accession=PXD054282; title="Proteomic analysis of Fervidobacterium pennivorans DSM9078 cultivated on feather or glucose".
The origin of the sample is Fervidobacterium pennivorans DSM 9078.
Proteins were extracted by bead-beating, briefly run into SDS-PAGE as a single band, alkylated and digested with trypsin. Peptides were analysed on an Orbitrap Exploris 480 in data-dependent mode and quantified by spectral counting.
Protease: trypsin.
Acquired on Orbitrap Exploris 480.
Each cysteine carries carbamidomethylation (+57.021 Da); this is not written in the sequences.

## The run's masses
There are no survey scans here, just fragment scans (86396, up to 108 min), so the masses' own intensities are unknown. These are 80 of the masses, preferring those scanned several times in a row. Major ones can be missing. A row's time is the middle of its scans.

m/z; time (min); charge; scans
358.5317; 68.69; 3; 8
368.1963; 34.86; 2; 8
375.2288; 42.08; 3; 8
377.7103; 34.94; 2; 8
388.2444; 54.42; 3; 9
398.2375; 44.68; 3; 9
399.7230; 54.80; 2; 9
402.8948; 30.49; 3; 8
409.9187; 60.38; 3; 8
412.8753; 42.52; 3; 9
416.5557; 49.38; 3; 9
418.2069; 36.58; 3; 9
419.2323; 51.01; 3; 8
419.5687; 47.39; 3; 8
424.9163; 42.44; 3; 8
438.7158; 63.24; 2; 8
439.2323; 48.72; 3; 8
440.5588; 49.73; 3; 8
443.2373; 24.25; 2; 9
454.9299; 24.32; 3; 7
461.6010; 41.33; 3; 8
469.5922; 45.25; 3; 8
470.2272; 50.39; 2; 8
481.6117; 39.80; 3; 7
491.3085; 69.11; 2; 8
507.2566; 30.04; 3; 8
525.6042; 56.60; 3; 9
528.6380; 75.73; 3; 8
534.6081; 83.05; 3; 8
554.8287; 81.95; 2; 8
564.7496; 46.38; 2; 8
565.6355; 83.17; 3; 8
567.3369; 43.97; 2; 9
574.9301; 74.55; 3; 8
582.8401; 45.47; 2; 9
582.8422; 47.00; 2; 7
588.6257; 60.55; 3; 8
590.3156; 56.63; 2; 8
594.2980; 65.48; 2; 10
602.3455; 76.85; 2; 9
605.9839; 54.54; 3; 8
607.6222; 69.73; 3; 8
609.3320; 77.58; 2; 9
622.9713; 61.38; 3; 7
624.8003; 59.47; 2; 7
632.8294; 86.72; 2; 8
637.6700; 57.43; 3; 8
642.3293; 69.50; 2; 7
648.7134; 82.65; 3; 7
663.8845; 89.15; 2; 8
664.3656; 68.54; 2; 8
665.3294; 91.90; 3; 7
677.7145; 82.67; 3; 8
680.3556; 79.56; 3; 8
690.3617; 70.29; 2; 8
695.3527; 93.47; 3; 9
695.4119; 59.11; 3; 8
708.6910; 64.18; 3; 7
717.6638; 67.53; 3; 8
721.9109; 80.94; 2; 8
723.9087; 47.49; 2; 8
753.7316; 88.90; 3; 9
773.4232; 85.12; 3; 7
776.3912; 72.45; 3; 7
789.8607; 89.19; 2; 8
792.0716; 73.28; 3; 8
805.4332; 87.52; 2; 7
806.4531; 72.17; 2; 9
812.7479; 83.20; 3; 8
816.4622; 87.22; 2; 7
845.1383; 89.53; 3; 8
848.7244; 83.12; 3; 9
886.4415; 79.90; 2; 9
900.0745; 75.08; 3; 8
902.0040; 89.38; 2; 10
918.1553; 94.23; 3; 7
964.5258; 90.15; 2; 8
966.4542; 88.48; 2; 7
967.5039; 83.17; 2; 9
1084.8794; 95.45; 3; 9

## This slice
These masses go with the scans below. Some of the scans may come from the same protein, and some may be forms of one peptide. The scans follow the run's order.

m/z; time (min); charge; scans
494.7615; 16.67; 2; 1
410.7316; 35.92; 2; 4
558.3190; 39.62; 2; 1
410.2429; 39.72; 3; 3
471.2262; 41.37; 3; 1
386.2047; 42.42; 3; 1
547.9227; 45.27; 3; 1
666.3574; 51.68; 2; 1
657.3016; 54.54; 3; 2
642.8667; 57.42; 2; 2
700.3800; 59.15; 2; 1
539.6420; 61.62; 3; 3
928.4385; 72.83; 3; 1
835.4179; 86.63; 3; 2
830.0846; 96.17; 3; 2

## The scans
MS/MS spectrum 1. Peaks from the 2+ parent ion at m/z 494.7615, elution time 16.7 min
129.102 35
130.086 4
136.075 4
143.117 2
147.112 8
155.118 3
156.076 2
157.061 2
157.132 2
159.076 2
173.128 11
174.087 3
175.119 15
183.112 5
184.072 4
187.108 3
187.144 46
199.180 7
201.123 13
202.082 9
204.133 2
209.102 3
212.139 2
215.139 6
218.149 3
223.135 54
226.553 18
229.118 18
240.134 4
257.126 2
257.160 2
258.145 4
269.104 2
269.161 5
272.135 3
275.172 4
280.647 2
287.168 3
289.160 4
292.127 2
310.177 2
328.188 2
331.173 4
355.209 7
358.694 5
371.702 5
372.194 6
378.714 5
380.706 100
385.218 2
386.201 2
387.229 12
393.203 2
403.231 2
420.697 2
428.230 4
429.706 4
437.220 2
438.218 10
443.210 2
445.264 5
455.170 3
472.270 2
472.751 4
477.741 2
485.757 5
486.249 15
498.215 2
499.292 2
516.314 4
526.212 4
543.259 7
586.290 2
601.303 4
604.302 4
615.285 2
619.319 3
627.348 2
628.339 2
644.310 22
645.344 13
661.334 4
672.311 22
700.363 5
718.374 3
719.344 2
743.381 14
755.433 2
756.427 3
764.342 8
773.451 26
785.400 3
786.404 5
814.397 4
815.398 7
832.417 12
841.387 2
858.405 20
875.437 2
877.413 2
Assignment: LDVTDRNR
Match probability: 99%
Protein: Ketoreductase domain-containing protein (Ferpe_0221, H9UA29)
Fragment ions: 175.12 y1; 289.16 y2; 445.26 y3; 280.65 y4 2+; 661.33 y5; 331.17 y5 2+; 380.71 y6 2+; 875.44 y7; 438.22 y7 2+; 229.12 b2; 328.19 b3; 700.36 b6; 814.40 b7; 272.14 y2-NH3; 428.23 y3-NH3; 543.26 y4-NH3; 644.31 y5-NH3; 743.38 y6-NH3; 371.70 y6-H2O 2+; 372.19 y6-NH3 2+; 858.41 y7-NH3; 429.71 y7-NH3 2+; 310.18 b3-H2O; 201.12 a2; 786.40 a7; 485.76 precursor-H2O 2+; 486.25 precursor-NH3 2+

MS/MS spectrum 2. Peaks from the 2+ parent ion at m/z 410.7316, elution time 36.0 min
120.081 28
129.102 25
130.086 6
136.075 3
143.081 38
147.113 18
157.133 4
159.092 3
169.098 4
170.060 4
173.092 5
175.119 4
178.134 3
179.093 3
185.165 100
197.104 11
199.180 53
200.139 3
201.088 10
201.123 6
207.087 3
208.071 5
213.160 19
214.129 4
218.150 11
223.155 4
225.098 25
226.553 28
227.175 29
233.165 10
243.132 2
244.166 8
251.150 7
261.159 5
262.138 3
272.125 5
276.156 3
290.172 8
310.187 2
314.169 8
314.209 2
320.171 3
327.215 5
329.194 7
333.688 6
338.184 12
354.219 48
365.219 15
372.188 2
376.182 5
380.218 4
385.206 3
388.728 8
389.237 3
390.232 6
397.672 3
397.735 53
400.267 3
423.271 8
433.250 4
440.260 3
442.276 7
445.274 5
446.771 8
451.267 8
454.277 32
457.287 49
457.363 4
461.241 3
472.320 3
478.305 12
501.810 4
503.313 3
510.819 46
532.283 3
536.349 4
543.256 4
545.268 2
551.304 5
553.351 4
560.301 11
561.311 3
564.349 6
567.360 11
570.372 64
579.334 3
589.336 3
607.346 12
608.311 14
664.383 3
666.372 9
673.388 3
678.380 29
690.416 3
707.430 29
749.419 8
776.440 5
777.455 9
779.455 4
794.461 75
Assignment: AAAELFAK
Match probability: 99%
Protein: Ketoreductase domain-containing protein (Ferpe_0221, H9UA29)
Fragment ions: 147.11 y1; 218.15 y2; 365.22 y3; 478.31 y4; 607.35 y5; 678.38 y6; 749.42 y7; 143.08 b2; 129.10 y1-H2O; 130.09 y1-NH3; 200.14 y2-H2O; 201.12 y2-NH3; 589.34 y5-H2O; 120.08 immonium F
Another precursor seems to contribute: VILLSHLGRPK (3+), giving 213.16 b2; 244.17 y2; 400.27 y3; 457.29 y4; 570.37 y5; 707.43 y6; 794.46 y7

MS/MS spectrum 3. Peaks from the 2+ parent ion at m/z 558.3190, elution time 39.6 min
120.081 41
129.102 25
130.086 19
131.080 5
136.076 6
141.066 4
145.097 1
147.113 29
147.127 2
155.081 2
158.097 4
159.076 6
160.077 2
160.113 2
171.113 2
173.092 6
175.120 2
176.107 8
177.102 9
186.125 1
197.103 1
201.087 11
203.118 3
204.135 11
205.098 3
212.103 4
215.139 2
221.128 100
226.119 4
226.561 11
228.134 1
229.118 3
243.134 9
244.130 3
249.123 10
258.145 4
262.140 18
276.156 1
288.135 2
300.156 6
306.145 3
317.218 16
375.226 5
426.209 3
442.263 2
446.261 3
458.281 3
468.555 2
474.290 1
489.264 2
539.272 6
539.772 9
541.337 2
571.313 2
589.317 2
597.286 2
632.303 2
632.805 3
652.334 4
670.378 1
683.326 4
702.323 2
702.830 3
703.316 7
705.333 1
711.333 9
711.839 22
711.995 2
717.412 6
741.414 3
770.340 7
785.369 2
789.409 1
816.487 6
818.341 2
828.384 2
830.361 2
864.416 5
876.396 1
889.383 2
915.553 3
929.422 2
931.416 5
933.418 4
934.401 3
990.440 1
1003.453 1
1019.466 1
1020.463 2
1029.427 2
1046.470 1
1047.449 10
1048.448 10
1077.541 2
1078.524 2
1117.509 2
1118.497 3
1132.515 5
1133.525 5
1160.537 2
Assignment: AEVVKDVVEK
Match probability: 99%
Protein: Ketoreductase domain-containing protein (Ferpe_0221, H9UA29)
Fragment ions: 147.11 y1; 276.16 y2; 375.23 y3; 474.29 y4; 589.32 y5; 717.41 y6; 816.49 y7; 915.55 y8; 458.28 y8 2+; 201.09 b2; 300.16 b3; 741.41 b7; 129.10 y1-H2O; 130.09 y1-NH3; 258.15 y2-H2O; 571.31 y5-H2O; 173.09 a2

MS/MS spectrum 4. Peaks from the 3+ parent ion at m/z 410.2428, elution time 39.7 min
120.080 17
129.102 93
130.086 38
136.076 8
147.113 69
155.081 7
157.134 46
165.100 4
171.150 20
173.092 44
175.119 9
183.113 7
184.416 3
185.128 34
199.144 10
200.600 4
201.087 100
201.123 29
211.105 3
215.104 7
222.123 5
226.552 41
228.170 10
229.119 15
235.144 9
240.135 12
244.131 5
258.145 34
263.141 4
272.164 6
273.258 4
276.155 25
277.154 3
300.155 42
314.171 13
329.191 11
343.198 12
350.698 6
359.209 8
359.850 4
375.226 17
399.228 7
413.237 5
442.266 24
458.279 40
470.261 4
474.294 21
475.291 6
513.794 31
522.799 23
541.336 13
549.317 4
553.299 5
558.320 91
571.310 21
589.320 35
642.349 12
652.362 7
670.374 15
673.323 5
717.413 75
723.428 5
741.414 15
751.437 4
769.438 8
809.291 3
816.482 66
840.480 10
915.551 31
Compared with scan 3, the neutral mass is about 113.08 Da heavier. Recurring here: that scan's y2, y3, y4, y5, y6, y7, y8 and y8 2+. Shifted by that mass: scan 3's b2 to 314.17 (b3 here), b3 to 413.24 (b4 here).
Assignment: IAEVVKDVVEK
Match probability: 99%
Protein: Ketoreductase domain-containing protein (Ferpe_0221, H9UA29)
Fragment ions: 147.11 y1; 276.16 y2; 375.23 y3; 474.29 y4; 589.32 y5; 717.41 y6; 359.21 y6 2+; 816.48 y7; 915.55 y8; 458.28 y8 2+; 522.80 y9 2+; 558.32 y10 2+; 185.13 b2; 314.17 b3; 413.24 b4; 129.10 y1-H2O; 130.09 y1-NH3; 258.15 y2-H2O; 571.31 y5-H2O; 350.70 y6-NH3 2+; 513.79 y9-H2O 2+; 549.32 y10-H2O 2+; 157.13 a2; 171.15 int. VV-CO; 173.09 int. AE-CO; 199.14 int. VV; 201.09 int. AE; 201.12 int. EV-CO; 211.11 int. EV-H2O; 215.10 int. DV; 228.17 int. VK; 229.12 int. EV; 244.13 int. KD; 300.16 int. AEV; 343.20 int. VKD; 442.27 int. VVKD

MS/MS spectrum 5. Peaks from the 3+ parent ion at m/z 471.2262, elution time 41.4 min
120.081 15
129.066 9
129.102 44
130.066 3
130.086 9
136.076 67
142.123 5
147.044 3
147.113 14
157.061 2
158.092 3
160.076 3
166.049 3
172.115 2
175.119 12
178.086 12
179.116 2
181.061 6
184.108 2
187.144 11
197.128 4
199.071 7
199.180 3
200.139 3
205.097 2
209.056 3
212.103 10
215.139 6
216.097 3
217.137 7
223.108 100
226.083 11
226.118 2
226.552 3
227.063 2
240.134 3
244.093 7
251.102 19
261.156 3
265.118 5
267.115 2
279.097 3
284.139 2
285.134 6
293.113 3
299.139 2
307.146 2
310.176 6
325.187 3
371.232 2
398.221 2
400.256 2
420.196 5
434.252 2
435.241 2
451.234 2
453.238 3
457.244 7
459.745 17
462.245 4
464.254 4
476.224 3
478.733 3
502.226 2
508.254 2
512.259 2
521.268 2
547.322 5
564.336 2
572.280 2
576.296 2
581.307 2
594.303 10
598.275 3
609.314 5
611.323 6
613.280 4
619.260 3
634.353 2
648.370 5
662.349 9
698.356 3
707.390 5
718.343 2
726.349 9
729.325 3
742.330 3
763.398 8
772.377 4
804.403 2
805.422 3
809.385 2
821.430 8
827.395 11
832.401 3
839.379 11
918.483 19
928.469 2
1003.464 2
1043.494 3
Assignment: SYENPNIHFYK
Match probability: 99%
Protein: Ketoreductase domain-containing protein (Ferpe_0221, H9UA29)
Fragment ions: 147.11 y1; 310.18 y2; 457.24 y3; 594.30 y4; 707.39 y5; 821.43 y6; 918.48 y7; 459.75 y7 2+; 251.10 b2; 129.10 y1-H2O; 130.09 y1-NH3; 576.30 y4-H2O; 804.40 y6-NH3; 451.23 y7-NH3 2+; 508.25 y8-NH3 2+; 572.28 y9-H2O 2+; 223.11 a2; 184.11 int. NP-CO; 212.10 int. NP; 216.10 int. EN-CO; 226.08 int. EN-H2O; 244.09 int. EN; 265.12 int. YE-CO; 285.13 int. HF; 293.11 int. YE; 325.19 int. PNI; 398.22 int. IHF; 462.25 int. PNIH; 512.26 int. NIHF; 609.31 int. PNIHF; 772.38 int. PNIHFY; 120.08 immonium F; 136.08 immonium Y

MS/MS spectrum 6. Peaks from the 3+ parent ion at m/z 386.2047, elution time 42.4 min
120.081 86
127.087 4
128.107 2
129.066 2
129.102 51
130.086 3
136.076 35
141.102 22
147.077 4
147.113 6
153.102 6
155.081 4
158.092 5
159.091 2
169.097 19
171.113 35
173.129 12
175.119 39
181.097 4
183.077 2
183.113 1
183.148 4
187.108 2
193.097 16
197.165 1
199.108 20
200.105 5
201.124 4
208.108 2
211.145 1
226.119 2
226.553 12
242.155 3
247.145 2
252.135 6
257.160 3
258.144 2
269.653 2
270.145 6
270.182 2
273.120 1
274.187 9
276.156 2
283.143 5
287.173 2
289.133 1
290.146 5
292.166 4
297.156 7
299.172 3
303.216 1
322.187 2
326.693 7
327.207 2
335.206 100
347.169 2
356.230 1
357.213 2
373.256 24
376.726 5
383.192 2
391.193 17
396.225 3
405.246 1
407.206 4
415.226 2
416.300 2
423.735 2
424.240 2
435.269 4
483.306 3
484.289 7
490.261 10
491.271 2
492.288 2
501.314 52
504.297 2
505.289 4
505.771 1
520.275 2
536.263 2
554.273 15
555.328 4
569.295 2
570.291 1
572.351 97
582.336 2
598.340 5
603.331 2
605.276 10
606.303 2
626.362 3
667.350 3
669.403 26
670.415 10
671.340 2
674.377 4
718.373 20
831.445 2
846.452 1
Assignment: FYKLDVTDR
Match probability: 85%
Next best: none of these (prob. 15%)
Protein: Ketoreductase domain-containing protein (Ferpe_0221, H9UA29)
Fragment ions: 175.12 y1; 290.15 y2; 391.19 y3; 490.26 y4; 718.37 y6; 423.74 y7 2+; 667.35 b5; 158.09 y1-NH3; 273.12 y2-NH3; 415.23 y7-NH3 2+; 283.14 a2; 357.21 int. KLD; 405.25 int. YKL; 520.28 int. YKLD; 120.08 immonium F; 136.08 immonium Y; 424.24 y7 2+ iso1

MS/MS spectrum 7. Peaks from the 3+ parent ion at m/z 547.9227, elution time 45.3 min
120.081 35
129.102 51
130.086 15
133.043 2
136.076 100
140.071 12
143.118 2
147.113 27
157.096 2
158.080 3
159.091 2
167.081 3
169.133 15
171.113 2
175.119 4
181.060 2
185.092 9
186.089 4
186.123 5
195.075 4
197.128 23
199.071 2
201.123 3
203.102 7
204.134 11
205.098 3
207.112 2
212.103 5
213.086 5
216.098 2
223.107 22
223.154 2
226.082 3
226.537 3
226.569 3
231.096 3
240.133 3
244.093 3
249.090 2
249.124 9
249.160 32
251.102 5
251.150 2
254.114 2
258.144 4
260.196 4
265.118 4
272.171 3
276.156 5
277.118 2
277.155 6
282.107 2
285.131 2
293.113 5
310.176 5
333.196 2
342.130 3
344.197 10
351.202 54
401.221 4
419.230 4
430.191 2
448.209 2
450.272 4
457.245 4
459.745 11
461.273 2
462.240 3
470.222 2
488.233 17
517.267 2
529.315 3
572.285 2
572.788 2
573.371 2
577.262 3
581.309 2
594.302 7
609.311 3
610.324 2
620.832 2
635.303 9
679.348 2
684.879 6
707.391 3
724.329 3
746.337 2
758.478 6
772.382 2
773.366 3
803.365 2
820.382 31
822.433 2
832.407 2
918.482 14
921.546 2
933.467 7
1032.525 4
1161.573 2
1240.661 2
Against scan 5, the neutral mass is about 230.09 Da heavier. The peaks in common include that scan's y1, y2, y3, y4, y5, y7 and y7 2+.
Assignment: ETSYENPNIHFYK
Match probability: 99%
Protein: Ketoreductase domain-containing protein (Ferpe_0221, H9UA29)
Fragment ions: 147.11 y1; 310.18 y2; 457.25 y3; 594.30 y4; 707.39 y5; 918.48 y7; 459.75 y7 2+; 1032.53 y8; 1161.57 y9; 231.10 b2; 129.10 y1-H2O; 130.09 y1-NH3; 572.29 y9-H2O 2+; 213.09 b2-H2O; 203.10 a2; 609.31 int. PNIHF; 772.38 int. PNIHFY; 120.08 immonium F; 136.08 immonium Y; 572.79 y9-H2O 2+ iso1

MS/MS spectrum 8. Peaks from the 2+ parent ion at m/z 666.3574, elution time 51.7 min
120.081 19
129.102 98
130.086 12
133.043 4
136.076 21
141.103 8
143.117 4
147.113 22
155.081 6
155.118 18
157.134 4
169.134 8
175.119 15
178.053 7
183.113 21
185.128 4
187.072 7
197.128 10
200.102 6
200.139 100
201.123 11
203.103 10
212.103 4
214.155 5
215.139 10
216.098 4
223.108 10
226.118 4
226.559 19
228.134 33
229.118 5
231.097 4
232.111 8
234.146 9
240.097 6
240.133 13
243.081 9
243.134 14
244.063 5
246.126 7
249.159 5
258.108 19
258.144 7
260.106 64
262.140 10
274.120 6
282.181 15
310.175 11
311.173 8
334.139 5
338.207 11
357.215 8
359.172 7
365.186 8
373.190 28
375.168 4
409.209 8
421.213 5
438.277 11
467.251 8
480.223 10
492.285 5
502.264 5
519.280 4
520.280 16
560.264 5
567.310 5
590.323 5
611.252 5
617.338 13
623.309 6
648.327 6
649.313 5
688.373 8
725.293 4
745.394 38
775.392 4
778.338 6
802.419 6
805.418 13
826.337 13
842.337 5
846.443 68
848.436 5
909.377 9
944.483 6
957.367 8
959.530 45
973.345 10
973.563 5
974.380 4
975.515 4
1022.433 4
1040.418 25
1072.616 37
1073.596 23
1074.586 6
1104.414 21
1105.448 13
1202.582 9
Assignment: VCIITGAGSGIGRA
Match probability: 90%
Protein: Ketoreductase domain-containing protein (Ferpe_0221, H9UA29)
Fragment ions: 617.34 y7; 688.37 y8; 745.39 y9; 846.44 y10; 959.53 y11; 1072.62 y12; 260.11 b2; 373.19 b3; 232.11 a2; 216.10 int. AGS; 228.13 int. GIG; 240.13 int. SGI-H2O; 258.14 int. SGI; 133.04 immonium C(cam)

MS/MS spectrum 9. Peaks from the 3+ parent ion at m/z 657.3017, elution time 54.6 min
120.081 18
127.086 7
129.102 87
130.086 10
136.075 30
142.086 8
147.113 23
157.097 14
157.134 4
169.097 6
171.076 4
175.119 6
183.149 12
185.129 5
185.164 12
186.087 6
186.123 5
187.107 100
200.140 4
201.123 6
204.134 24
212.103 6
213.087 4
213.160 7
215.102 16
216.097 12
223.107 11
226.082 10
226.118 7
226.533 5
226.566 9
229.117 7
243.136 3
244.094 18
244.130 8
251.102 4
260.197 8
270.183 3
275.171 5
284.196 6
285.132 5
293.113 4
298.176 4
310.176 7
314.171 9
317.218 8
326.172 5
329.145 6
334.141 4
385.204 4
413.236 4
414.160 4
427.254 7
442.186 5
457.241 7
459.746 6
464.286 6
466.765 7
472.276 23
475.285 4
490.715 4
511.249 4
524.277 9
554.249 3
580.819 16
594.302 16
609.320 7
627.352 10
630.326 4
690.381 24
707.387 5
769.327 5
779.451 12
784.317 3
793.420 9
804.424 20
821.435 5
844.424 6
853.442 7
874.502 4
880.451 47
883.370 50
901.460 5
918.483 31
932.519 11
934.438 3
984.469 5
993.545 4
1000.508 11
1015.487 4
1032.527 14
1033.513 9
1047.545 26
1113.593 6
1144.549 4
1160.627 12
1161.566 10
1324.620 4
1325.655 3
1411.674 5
Against scan 7, the neutral mass is about 328.14 Da heavier. The peaks in common include scan 7's y2, y3, y4, y5, y7, y7 2+, y8 and y9.
Assignment: DVNETSYENPNIHFYK
Match probability: 99%
Protein: Ketoreductase domain-containing protein (Ferpe_0221, H9UA29)
Fragment ions: 147.11 y1; 310.18 y2; 457.24 y3; 594.30 y4; 707.39 y5; 821.44 y6; 918.48 y7; 459.75 y7 2+; 1032.53 y8; 1161.57 y9; 1324.62 y10; 1411.67 y11; 215.10 b2; 329.15 b3; 129.10 y1-H2O; 130.09 y1-NH3; 901.46 y7-NH3; 1144.55 y9-NH3; 187.11 a2; 120.08 immonium F; 136.08 immonium Y

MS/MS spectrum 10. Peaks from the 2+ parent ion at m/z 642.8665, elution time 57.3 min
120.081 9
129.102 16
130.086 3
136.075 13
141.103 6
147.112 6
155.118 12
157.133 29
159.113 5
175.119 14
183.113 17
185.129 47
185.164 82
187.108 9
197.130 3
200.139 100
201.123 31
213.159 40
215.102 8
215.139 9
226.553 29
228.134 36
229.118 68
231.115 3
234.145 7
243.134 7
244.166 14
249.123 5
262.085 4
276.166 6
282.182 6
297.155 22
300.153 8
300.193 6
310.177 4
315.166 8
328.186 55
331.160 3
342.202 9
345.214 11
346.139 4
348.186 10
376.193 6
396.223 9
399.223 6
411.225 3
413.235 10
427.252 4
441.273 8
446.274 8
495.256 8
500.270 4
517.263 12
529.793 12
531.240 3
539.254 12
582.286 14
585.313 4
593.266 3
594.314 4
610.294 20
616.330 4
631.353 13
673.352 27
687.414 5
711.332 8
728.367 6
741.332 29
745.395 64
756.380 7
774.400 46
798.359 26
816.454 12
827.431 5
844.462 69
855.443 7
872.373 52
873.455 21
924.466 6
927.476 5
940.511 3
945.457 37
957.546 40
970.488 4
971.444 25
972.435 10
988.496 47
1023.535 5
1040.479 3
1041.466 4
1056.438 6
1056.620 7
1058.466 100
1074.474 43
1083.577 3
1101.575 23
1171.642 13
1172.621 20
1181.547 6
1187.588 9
Assignment: IDVLVNNAGITR
Match probability: 99%
Protein: Ketoreductase domain-containing protein (Ferpe_0221, H9UA29)
Fragment ions: 175.12 y1; 276.17 y2; 446.27 y4; 631.35 y6; 745.40 y7; 844.46 y8; 957.55 y9; 1056.62 y10; 1171.64 y11; 229.12 b2; 328.19 b3; 441.27 b4; 728.37 y7-NH3; 827.43 y8-NH3; 310.18 b3-H2O; 201.12 a2; 300.19 a3; 427.25 int. DVLV
Another precursor seems to contribute: VIEFSESFNSK (2+), giving 147.11 y1; 213.16 b2; 234.15 y2; 342.20 b3; 348.19 y3; 495.26 y4; 582.29 y5; 711.33 y6; 798.36 y7; 1074.47 y9

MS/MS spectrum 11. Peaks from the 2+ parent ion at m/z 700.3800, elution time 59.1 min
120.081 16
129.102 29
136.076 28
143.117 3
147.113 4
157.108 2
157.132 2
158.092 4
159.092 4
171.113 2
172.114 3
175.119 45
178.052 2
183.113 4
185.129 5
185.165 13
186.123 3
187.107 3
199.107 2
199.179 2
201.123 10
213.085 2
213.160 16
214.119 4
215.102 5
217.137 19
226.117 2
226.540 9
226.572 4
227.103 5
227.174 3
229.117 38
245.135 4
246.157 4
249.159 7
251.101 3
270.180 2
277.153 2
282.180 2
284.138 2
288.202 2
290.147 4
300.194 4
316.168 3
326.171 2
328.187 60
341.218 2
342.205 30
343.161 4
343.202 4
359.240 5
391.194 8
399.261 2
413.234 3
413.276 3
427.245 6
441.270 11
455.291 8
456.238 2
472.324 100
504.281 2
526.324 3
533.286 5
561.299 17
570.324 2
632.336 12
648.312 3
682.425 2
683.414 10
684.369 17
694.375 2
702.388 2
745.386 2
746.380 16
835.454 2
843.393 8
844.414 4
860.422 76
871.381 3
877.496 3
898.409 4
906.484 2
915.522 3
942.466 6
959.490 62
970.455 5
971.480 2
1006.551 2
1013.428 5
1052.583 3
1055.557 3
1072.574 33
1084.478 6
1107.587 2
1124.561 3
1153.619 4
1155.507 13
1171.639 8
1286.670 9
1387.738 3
Relative to scan 10, the neutral mass is about 115.03 Da heavier. Recurring here: scan 10's b2, b3 and b4. Shifted by that mass: scan 10's y1 to 290.15 (y2 here), y2 to 391.19 (y3 here), y4 to 561.30 (y5 here), y6 to 746.38 (y7 here), y7 to 860.42 (y8 here).
Assignment: IDVLVNNAGITRD
Match probability: 99%
Protein: Ketoreductase domain-containing protein (Ferpe_0221, H9UA29)
Fragment ions: 290.15 y2; 391.19 y3; 504.28 y4; 561.30 y5; 632.34 y6; 746.38 y7; 860.42 y8; 959.49 y9; 1072.57 y10; 1171.64 y11; 1286.67 y12; 229.12 b2; 328.19 b3; 441.27 b4; 843.39 y8-NH3; 942.47 y9-NH3; 1055.56 y10-NH3; 201.12 a2; 300.19 a3; 413.28 a4; 143.12 int. GI-CO; 171.11 int. GI; 185.17 int. VL-CO; 186.12 int. VN-CO; 187.11 int. DV-CO; 213.16 int. VL; 214.12 int. VN; 215.10 int. DV

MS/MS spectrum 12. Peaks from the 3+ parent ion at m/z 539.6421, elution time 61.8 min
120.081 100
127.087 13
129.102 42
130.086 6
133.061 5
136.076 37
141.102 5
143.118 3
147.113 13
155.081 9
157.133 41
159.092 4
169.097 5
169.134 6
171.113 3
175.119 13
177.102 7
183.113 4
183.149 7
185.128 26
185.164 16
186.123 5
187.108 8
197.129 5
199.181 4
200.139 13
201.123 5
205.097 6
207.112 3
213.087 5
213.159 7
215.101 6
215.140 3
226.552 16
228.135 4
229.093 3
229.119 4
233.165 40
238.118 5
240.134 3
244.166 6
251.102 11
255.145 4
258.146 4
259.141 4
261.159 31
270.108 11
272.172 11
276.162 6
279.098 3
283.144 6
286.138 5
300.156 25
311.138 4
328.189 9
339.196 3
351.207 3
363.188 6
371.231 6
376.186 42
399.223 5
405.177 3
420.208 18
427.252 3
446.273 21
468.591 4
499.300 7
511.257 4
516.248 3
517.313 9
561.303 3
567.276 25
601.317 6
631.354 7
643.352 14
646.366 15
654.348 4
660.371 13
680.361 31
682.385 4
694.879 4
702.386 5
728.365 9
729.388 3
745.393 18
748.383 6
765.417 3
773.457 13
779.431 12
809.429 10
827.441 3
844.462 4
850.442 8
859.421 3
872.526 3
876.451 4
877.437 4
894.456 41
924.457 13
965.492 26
Relative to scan 10, this peptide measures about 332.19 Da heavier. Shared peaks include scan 10's y1, y2, y6, y7 and y8. Shifted by that mass: that scan's b2 to 561.30 (b5 here), b3 to 660.37 (b6 here), b4 to 773.46 (b7 here).
Assignment: FGKIDVLVNNAGITR
Match probability: 99%
Protein: Ketoreductase domain-containing protein (Ferpe_0221, H9UA29)
Fragment ions: 175.12 y1; 276.16 y2; 517.31 y5; 631.35 y6; 745.39 y7; 844.46 y8; 205.10 b2; 446.27 b4; 561.30 b5; 660.37 b6; 773.46 b7; 872.53 b8; 259.14 y2-NH3; 186.12 y3-H2O 2+; 499.30 y5-H2O; 728.37 y7-NH3; 827.44 y8-NH3; 643.35 b6-NH3; 177.10 a2; 328.19 int. IDV; 120.08 immonium F
Another precursor seems to contribute: LADVLFGSEK (2+), giving 147.11 y1; 185.13 b2; 300.16 b3; 363.19 y3; 399.22 b4; 420.21 y4; 567.28 y5; 680.36 y6; 779.43 y7; 894.46 y8; 965.49 y9

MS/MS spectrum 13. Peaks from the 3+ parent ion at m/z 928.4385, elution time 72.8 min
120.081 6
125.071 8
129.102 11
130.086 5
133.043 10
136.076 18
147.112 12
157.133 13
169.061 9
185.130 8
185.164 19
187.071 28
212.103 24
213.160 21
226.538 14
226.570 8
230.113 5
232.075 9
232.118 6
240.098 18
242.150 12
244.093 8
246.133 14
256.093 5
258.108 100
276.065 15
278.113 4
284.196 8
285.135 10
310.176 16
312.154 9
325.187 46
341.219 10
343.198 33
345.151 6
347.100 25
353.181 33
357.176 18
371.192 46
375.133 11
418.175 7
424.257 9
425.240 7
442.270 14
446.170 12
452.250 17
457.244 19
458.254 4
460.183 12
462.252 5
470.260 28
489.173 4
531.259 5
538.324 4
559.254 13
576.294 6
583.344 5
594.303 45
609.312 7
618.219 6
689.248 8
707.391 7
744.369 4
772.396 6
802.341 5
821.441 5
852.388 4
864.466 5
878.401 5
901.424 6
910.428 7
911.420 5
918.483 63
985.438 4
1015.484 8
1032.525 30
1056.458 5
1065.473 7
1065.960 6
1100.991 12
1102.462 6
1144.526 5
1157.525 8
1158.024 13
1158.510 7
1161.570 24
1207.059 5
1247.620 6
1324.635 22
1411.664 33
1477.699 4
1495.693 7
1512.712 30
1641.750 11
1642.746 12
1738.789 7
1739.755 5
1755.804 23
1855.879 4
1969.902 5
Compared with scan 9, the neutral mass is about 813.41 Da heavier. Recurring here: that scan's y3, y4, y5, y7, y8, y9, y10 and y11.
Assignment: EGAIVIACDVNETSYENPNIHFYK
Match probability: 99%
Protein: Ketoreductase domain-containing protein (Ferpe_0221, H9UA29)
Fragment ions: 147.11 y1; 310.18 y2; 457.24 y3; 594.30 y4; 707.39 y5; 918.48 y7; 1032.53 y8; 1161.57 y9; 1324.64 y10; 1411.66 y11; 1512.71 y12; 1641.75 y13; 1755.80 y14; 878.40 y14 2+; 1969.90 y16; 1065.47 y17 2+; 1100.99 y18 2+; 1157.53 y19 2+; 1207.06 y20 2+; 187.07 b2; 258.11 b3; 371.19 b4; 470.26 b5; 583.34 b6; 129.10 y1-H2O; 130.09 y1-NH3; 576.29 y4-H2O; 1495.69 y12-NH3; 1056.46 y17-H2O 2+; 169.06 b2-H2O; 240.10 b3-H2O; 353.18 b4-H2O; 452.25 b5-H2O; 911.42 b9-H2O; 230.11 a3; 343.20 a4; 157.13 int. AI-CO; 185.13 int. AI; 185.16 int. IV-CO; 212.10 int. NP; 213.16 int. IV; 232.08 int. AC; 242.15 int. GAI; 244.09 int. NE; 276.07 int. CD; 284.20 int. AIV; 285.14 int. HF; 325.19 int. PNI; 341.22 int. GAIV; 347.10 int. ACD; 375.13 int. CDV; 446.17 int. ACDV; 460.18 int. IACD; 489.17 int. CDVN; 609.31 int. PNIHF; 120.08 immonium F; 133.04 immonium C(cam); 136.08 immonium Y; 1158.02 y19 2+ iso1; 1642.75 y13 iso1

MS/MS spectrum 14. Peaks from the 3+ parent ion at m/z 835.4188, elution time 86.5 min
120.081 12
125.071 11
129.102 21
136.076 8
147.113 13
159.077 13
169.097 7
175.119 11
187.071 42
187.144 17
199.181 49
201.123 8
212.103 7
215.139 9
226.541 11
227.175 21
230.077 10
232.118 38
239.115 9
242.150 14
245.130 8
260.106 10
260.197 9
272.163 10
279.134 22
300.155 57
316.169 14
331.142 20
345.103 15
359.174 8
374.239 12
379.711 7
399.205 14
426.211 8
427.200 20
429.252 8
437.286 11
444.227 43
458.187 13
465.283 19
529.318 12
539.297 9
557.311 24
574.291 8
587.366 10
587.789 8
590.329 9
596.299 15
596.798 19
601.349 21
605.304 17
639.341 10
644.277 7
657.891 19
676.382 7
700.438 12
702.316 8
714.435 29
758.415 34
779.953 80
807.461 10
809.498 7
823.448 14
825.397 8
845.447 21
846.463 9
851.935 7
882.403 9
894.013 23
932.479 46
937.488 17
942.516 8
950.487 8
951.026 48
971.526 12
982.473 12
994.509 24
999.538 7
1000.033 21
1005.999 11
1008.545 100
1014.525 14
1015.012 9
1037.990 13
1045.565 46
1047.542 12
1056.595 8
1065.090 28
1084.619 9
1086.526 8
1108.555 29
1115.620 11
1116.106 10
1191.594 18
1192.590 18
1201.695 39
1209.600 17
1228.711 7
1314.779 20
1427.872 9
Assignment: DALIQNM[Oxidation]TEEDWDKVINVNLK
Match probability: 90%
Protein: Ketoreductase domain-containing protein (Ferpe_0221, H9UA29)
Fragment ions: 147.11 y1; 260.20 y2; 374.24 y3; 700.44 y6; 1228.71 y10; 851.94 y14 2+; 982.47 y16 2+; 187.07 b2; 300.16 b3; 129.10 y1-H2O; 1037.99 y17-NH3 2+; 159.08 a2; 272.16 a3

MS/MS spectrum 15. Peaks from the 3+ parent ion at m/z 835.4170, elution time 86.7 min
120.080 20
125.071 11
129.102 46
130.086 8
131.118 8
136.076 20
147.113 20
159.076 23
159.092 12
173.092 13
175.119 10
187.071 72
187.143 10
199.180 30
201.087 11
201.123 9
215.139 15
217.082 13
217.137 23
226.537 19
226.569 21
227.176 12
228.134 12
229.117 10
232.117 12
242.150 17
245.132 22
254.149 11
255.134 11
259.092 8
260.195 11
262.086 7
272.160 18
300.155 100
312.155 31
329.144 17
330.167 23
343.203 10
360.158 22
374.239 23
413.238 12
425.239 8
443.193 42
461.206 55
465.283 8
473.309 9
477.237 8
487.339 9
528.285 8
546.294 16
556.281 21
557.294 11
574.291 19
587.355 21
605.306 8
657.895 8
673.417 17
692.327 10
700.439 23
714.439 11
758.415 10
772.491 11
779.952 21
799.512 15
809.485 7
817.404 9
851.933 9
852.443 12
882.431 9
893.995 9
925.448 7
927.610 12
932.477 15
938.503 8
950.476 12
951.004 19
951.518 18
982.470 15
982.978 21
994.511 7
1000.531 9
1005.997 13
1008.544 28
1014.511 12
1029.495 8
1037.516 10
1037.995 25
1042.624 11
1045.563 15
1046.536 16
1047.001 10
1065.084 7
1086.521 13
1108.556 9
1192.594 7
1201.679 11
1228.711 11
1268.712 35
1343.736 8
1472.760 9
The same precursor as scan 14 and at about the same time. Recurring here: that scan's b3, y1, y2, y3, y6, y10, y14 2+ and y16 2+.
Assignment: DALIQNM[Oxidation]TEEDWDKVINVNLK
Match probability: 99%
Protein: Ketoreductase domain-containing protein (Ferpe_0221, H9UA29)
Fragment ions: 147.11 y1; 260.20 y2; 374.24 y3; 473.31 y4; 587.36 y5; 700.44 y6; 799.51 y7; 927.61 y8; 1042.62 y9; 1228.71 y10; 1343.74 y11; 1472.76 y12; 851.93 y14 2+; 925.45 y15 2+; 982.47 y16 2+; 187.07 b2; 300.16 b3; 413.24 b4; 129.10 y1-H2O; 130.09 y1-NH3; 950.48 y16-CH4SO 2+; 1037.52 y17-H2O 2+; 1038.00 y17-NH3 2+; 159.08 a2; 272.16 a3; 159.09 immonium W; 982.98 y16 2+ iso1

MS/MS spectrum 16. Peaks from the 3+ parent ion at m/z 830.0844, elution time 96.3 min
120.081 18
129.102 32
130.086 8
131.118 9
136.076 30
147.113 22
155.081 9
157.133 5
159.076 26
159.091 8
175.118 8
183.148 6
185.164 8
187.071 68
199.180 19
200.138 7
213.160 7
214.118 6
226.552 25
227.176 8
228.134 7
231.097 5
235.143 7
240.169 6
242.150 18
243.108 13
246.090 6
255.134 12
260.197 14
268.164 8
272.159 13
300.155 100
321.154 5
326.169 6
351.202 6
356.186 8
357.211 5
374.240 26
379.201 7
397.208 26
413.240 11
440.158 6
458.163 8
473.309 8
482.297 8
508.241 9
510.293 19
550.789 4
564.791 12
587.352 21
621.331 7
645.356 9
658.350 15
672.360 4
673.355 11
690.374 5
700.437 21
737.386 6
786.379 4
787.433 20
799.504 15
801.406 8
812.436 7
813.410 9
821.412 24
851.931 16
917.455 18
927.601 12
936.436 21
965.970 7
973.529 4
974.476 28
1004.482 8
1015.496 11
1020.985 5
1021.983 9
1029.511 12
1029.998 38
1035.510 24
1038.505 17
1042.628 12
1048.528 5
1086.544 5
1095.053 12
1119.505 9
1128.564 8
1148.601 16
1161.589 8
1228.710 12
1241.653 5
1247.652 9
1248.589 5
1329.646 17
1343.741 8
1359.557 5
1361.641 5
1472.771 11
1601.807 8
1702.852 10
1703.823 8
Compared with scan 15, the neutral mass is about 16.00 Da lighter. Recurring here: that scan's y6, y7, y8, y9, y10, y11, y12 and y14 2+. Moved by the same mass, divided by the ion's charge: scan 15's y15 2+ to 917.46, y16 2+ to 974.48.
Assignment: DALIQNMTEEDWDKVINVNLK
Match probability: 99%
Protein: Ketoreductase domain-containing protein (Ferpe_0221, H9UA29)
Fragment ions: 147.11 y1; 260.20 y2; 374.24 y3; 473.31 y4; 587.35 y5; 700.44 y6; 799.50 y7; 927.60 y8; 1042.63 y9; 1228.71 y10; 1343.74 y11; 672.36 y11 2+; 1472.77 y12; 1601.81 y13; 801.41 y13 2+; 1702.85 y14; 851.93 y14 2+; 917.46 y15 2+; 974.48 y16 2+; 1038.51 y17 2+; 1095.05 y18 2+; 187.07 b2; 300.16 b3; 413.24 b4; 786.38 b7; 129.10 y1-H2O; 130.09 y1-NH3; 357.21 y3-NH3; 965.97 y16-NH3 2+; 1029.51 y17-H2O 2+; 1030.00 y17-NH3 2+; 1086.54 y18-NH3 2+; 159.08 a2; 272.16 a3; 185.16 int. VI-CO; 199.18 int. LI-CO; 200.14 int. IN-CO; 213.16 int. VI; 214.12 int. NV; 227.18 int. LI; 228.13 int. IN; 231.10 int. TE; 242.15 int. IQ; 243.11 int. QN; 246.09 int. NM; 159.09 immonium W

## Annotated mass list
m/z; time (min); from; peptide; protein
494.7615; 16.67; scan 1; LDVTDRNR; Ketoreductase domain-containing protein (H9UA29)
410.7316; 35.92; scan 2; AAAELFAK; Ketoreductase domain-containing protein (H9UA29)
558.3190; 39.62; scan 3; AEVVKDVVEK; Ketoreductase domain-containing protein (H9UA29)
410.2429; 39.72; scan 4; IAEVVKDVVEK; Ketoreductase domain-containing protein (H9UA29)
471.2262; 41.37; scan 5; SYENPNIHFYK; Ketoreductase domain-containing protein (H9UA29)
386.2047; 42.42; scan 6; FYKLDVTDR; Ketoreductase domain-containing protein (H9UA29)
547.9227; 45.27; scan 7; ETSYENPNIHFYK; Ketoreductase domain-containing protein (H9UA29)
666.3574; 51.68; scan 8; VCIITGAGSGIGRA; Ketoreductase domain-containing protein (H9UA29)
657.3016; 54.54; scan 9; DVNETSYENPNIHFYK; Ketoreductase domain-containing protein (H9UA29)
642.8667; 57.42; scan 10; IDVLVNNAGITR; Ketoreductase domain-containing protein (H9UA29)
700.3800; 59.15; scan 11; IDVLVNNAGITRD; Ketoreductase domain-containing protein (H9UA29)
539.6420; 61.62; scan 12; FGKIDVLVNNAGITR; Ketoreductase domain-containing protein (H9UA29)
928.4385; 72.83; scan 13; EGAIVIACDVNETSYENPNIHFYK; Ketoreductase domain-containing protein (H9UA29)
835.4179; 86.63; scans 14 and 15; DALIQNM[Oxidation]TEEDWDKVINVNLK; Ketoreductase domain-containing protein (H9UA29)
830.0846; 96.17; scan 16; DALIQNMTEEDWDKVINVNLK; Ketoreductase domain-containing protein (H9UA29)

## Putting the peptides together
- Scans 1, 2, 3, 4, 5, 6, 7, 8, 9, 10, 11, 12, 13, 14, 15 and 16: 14 peptides of Ketoreductase domain-containing protein (Ferpe_0221, H9UA29). These scans cover residues 7-106 of its 239 residues.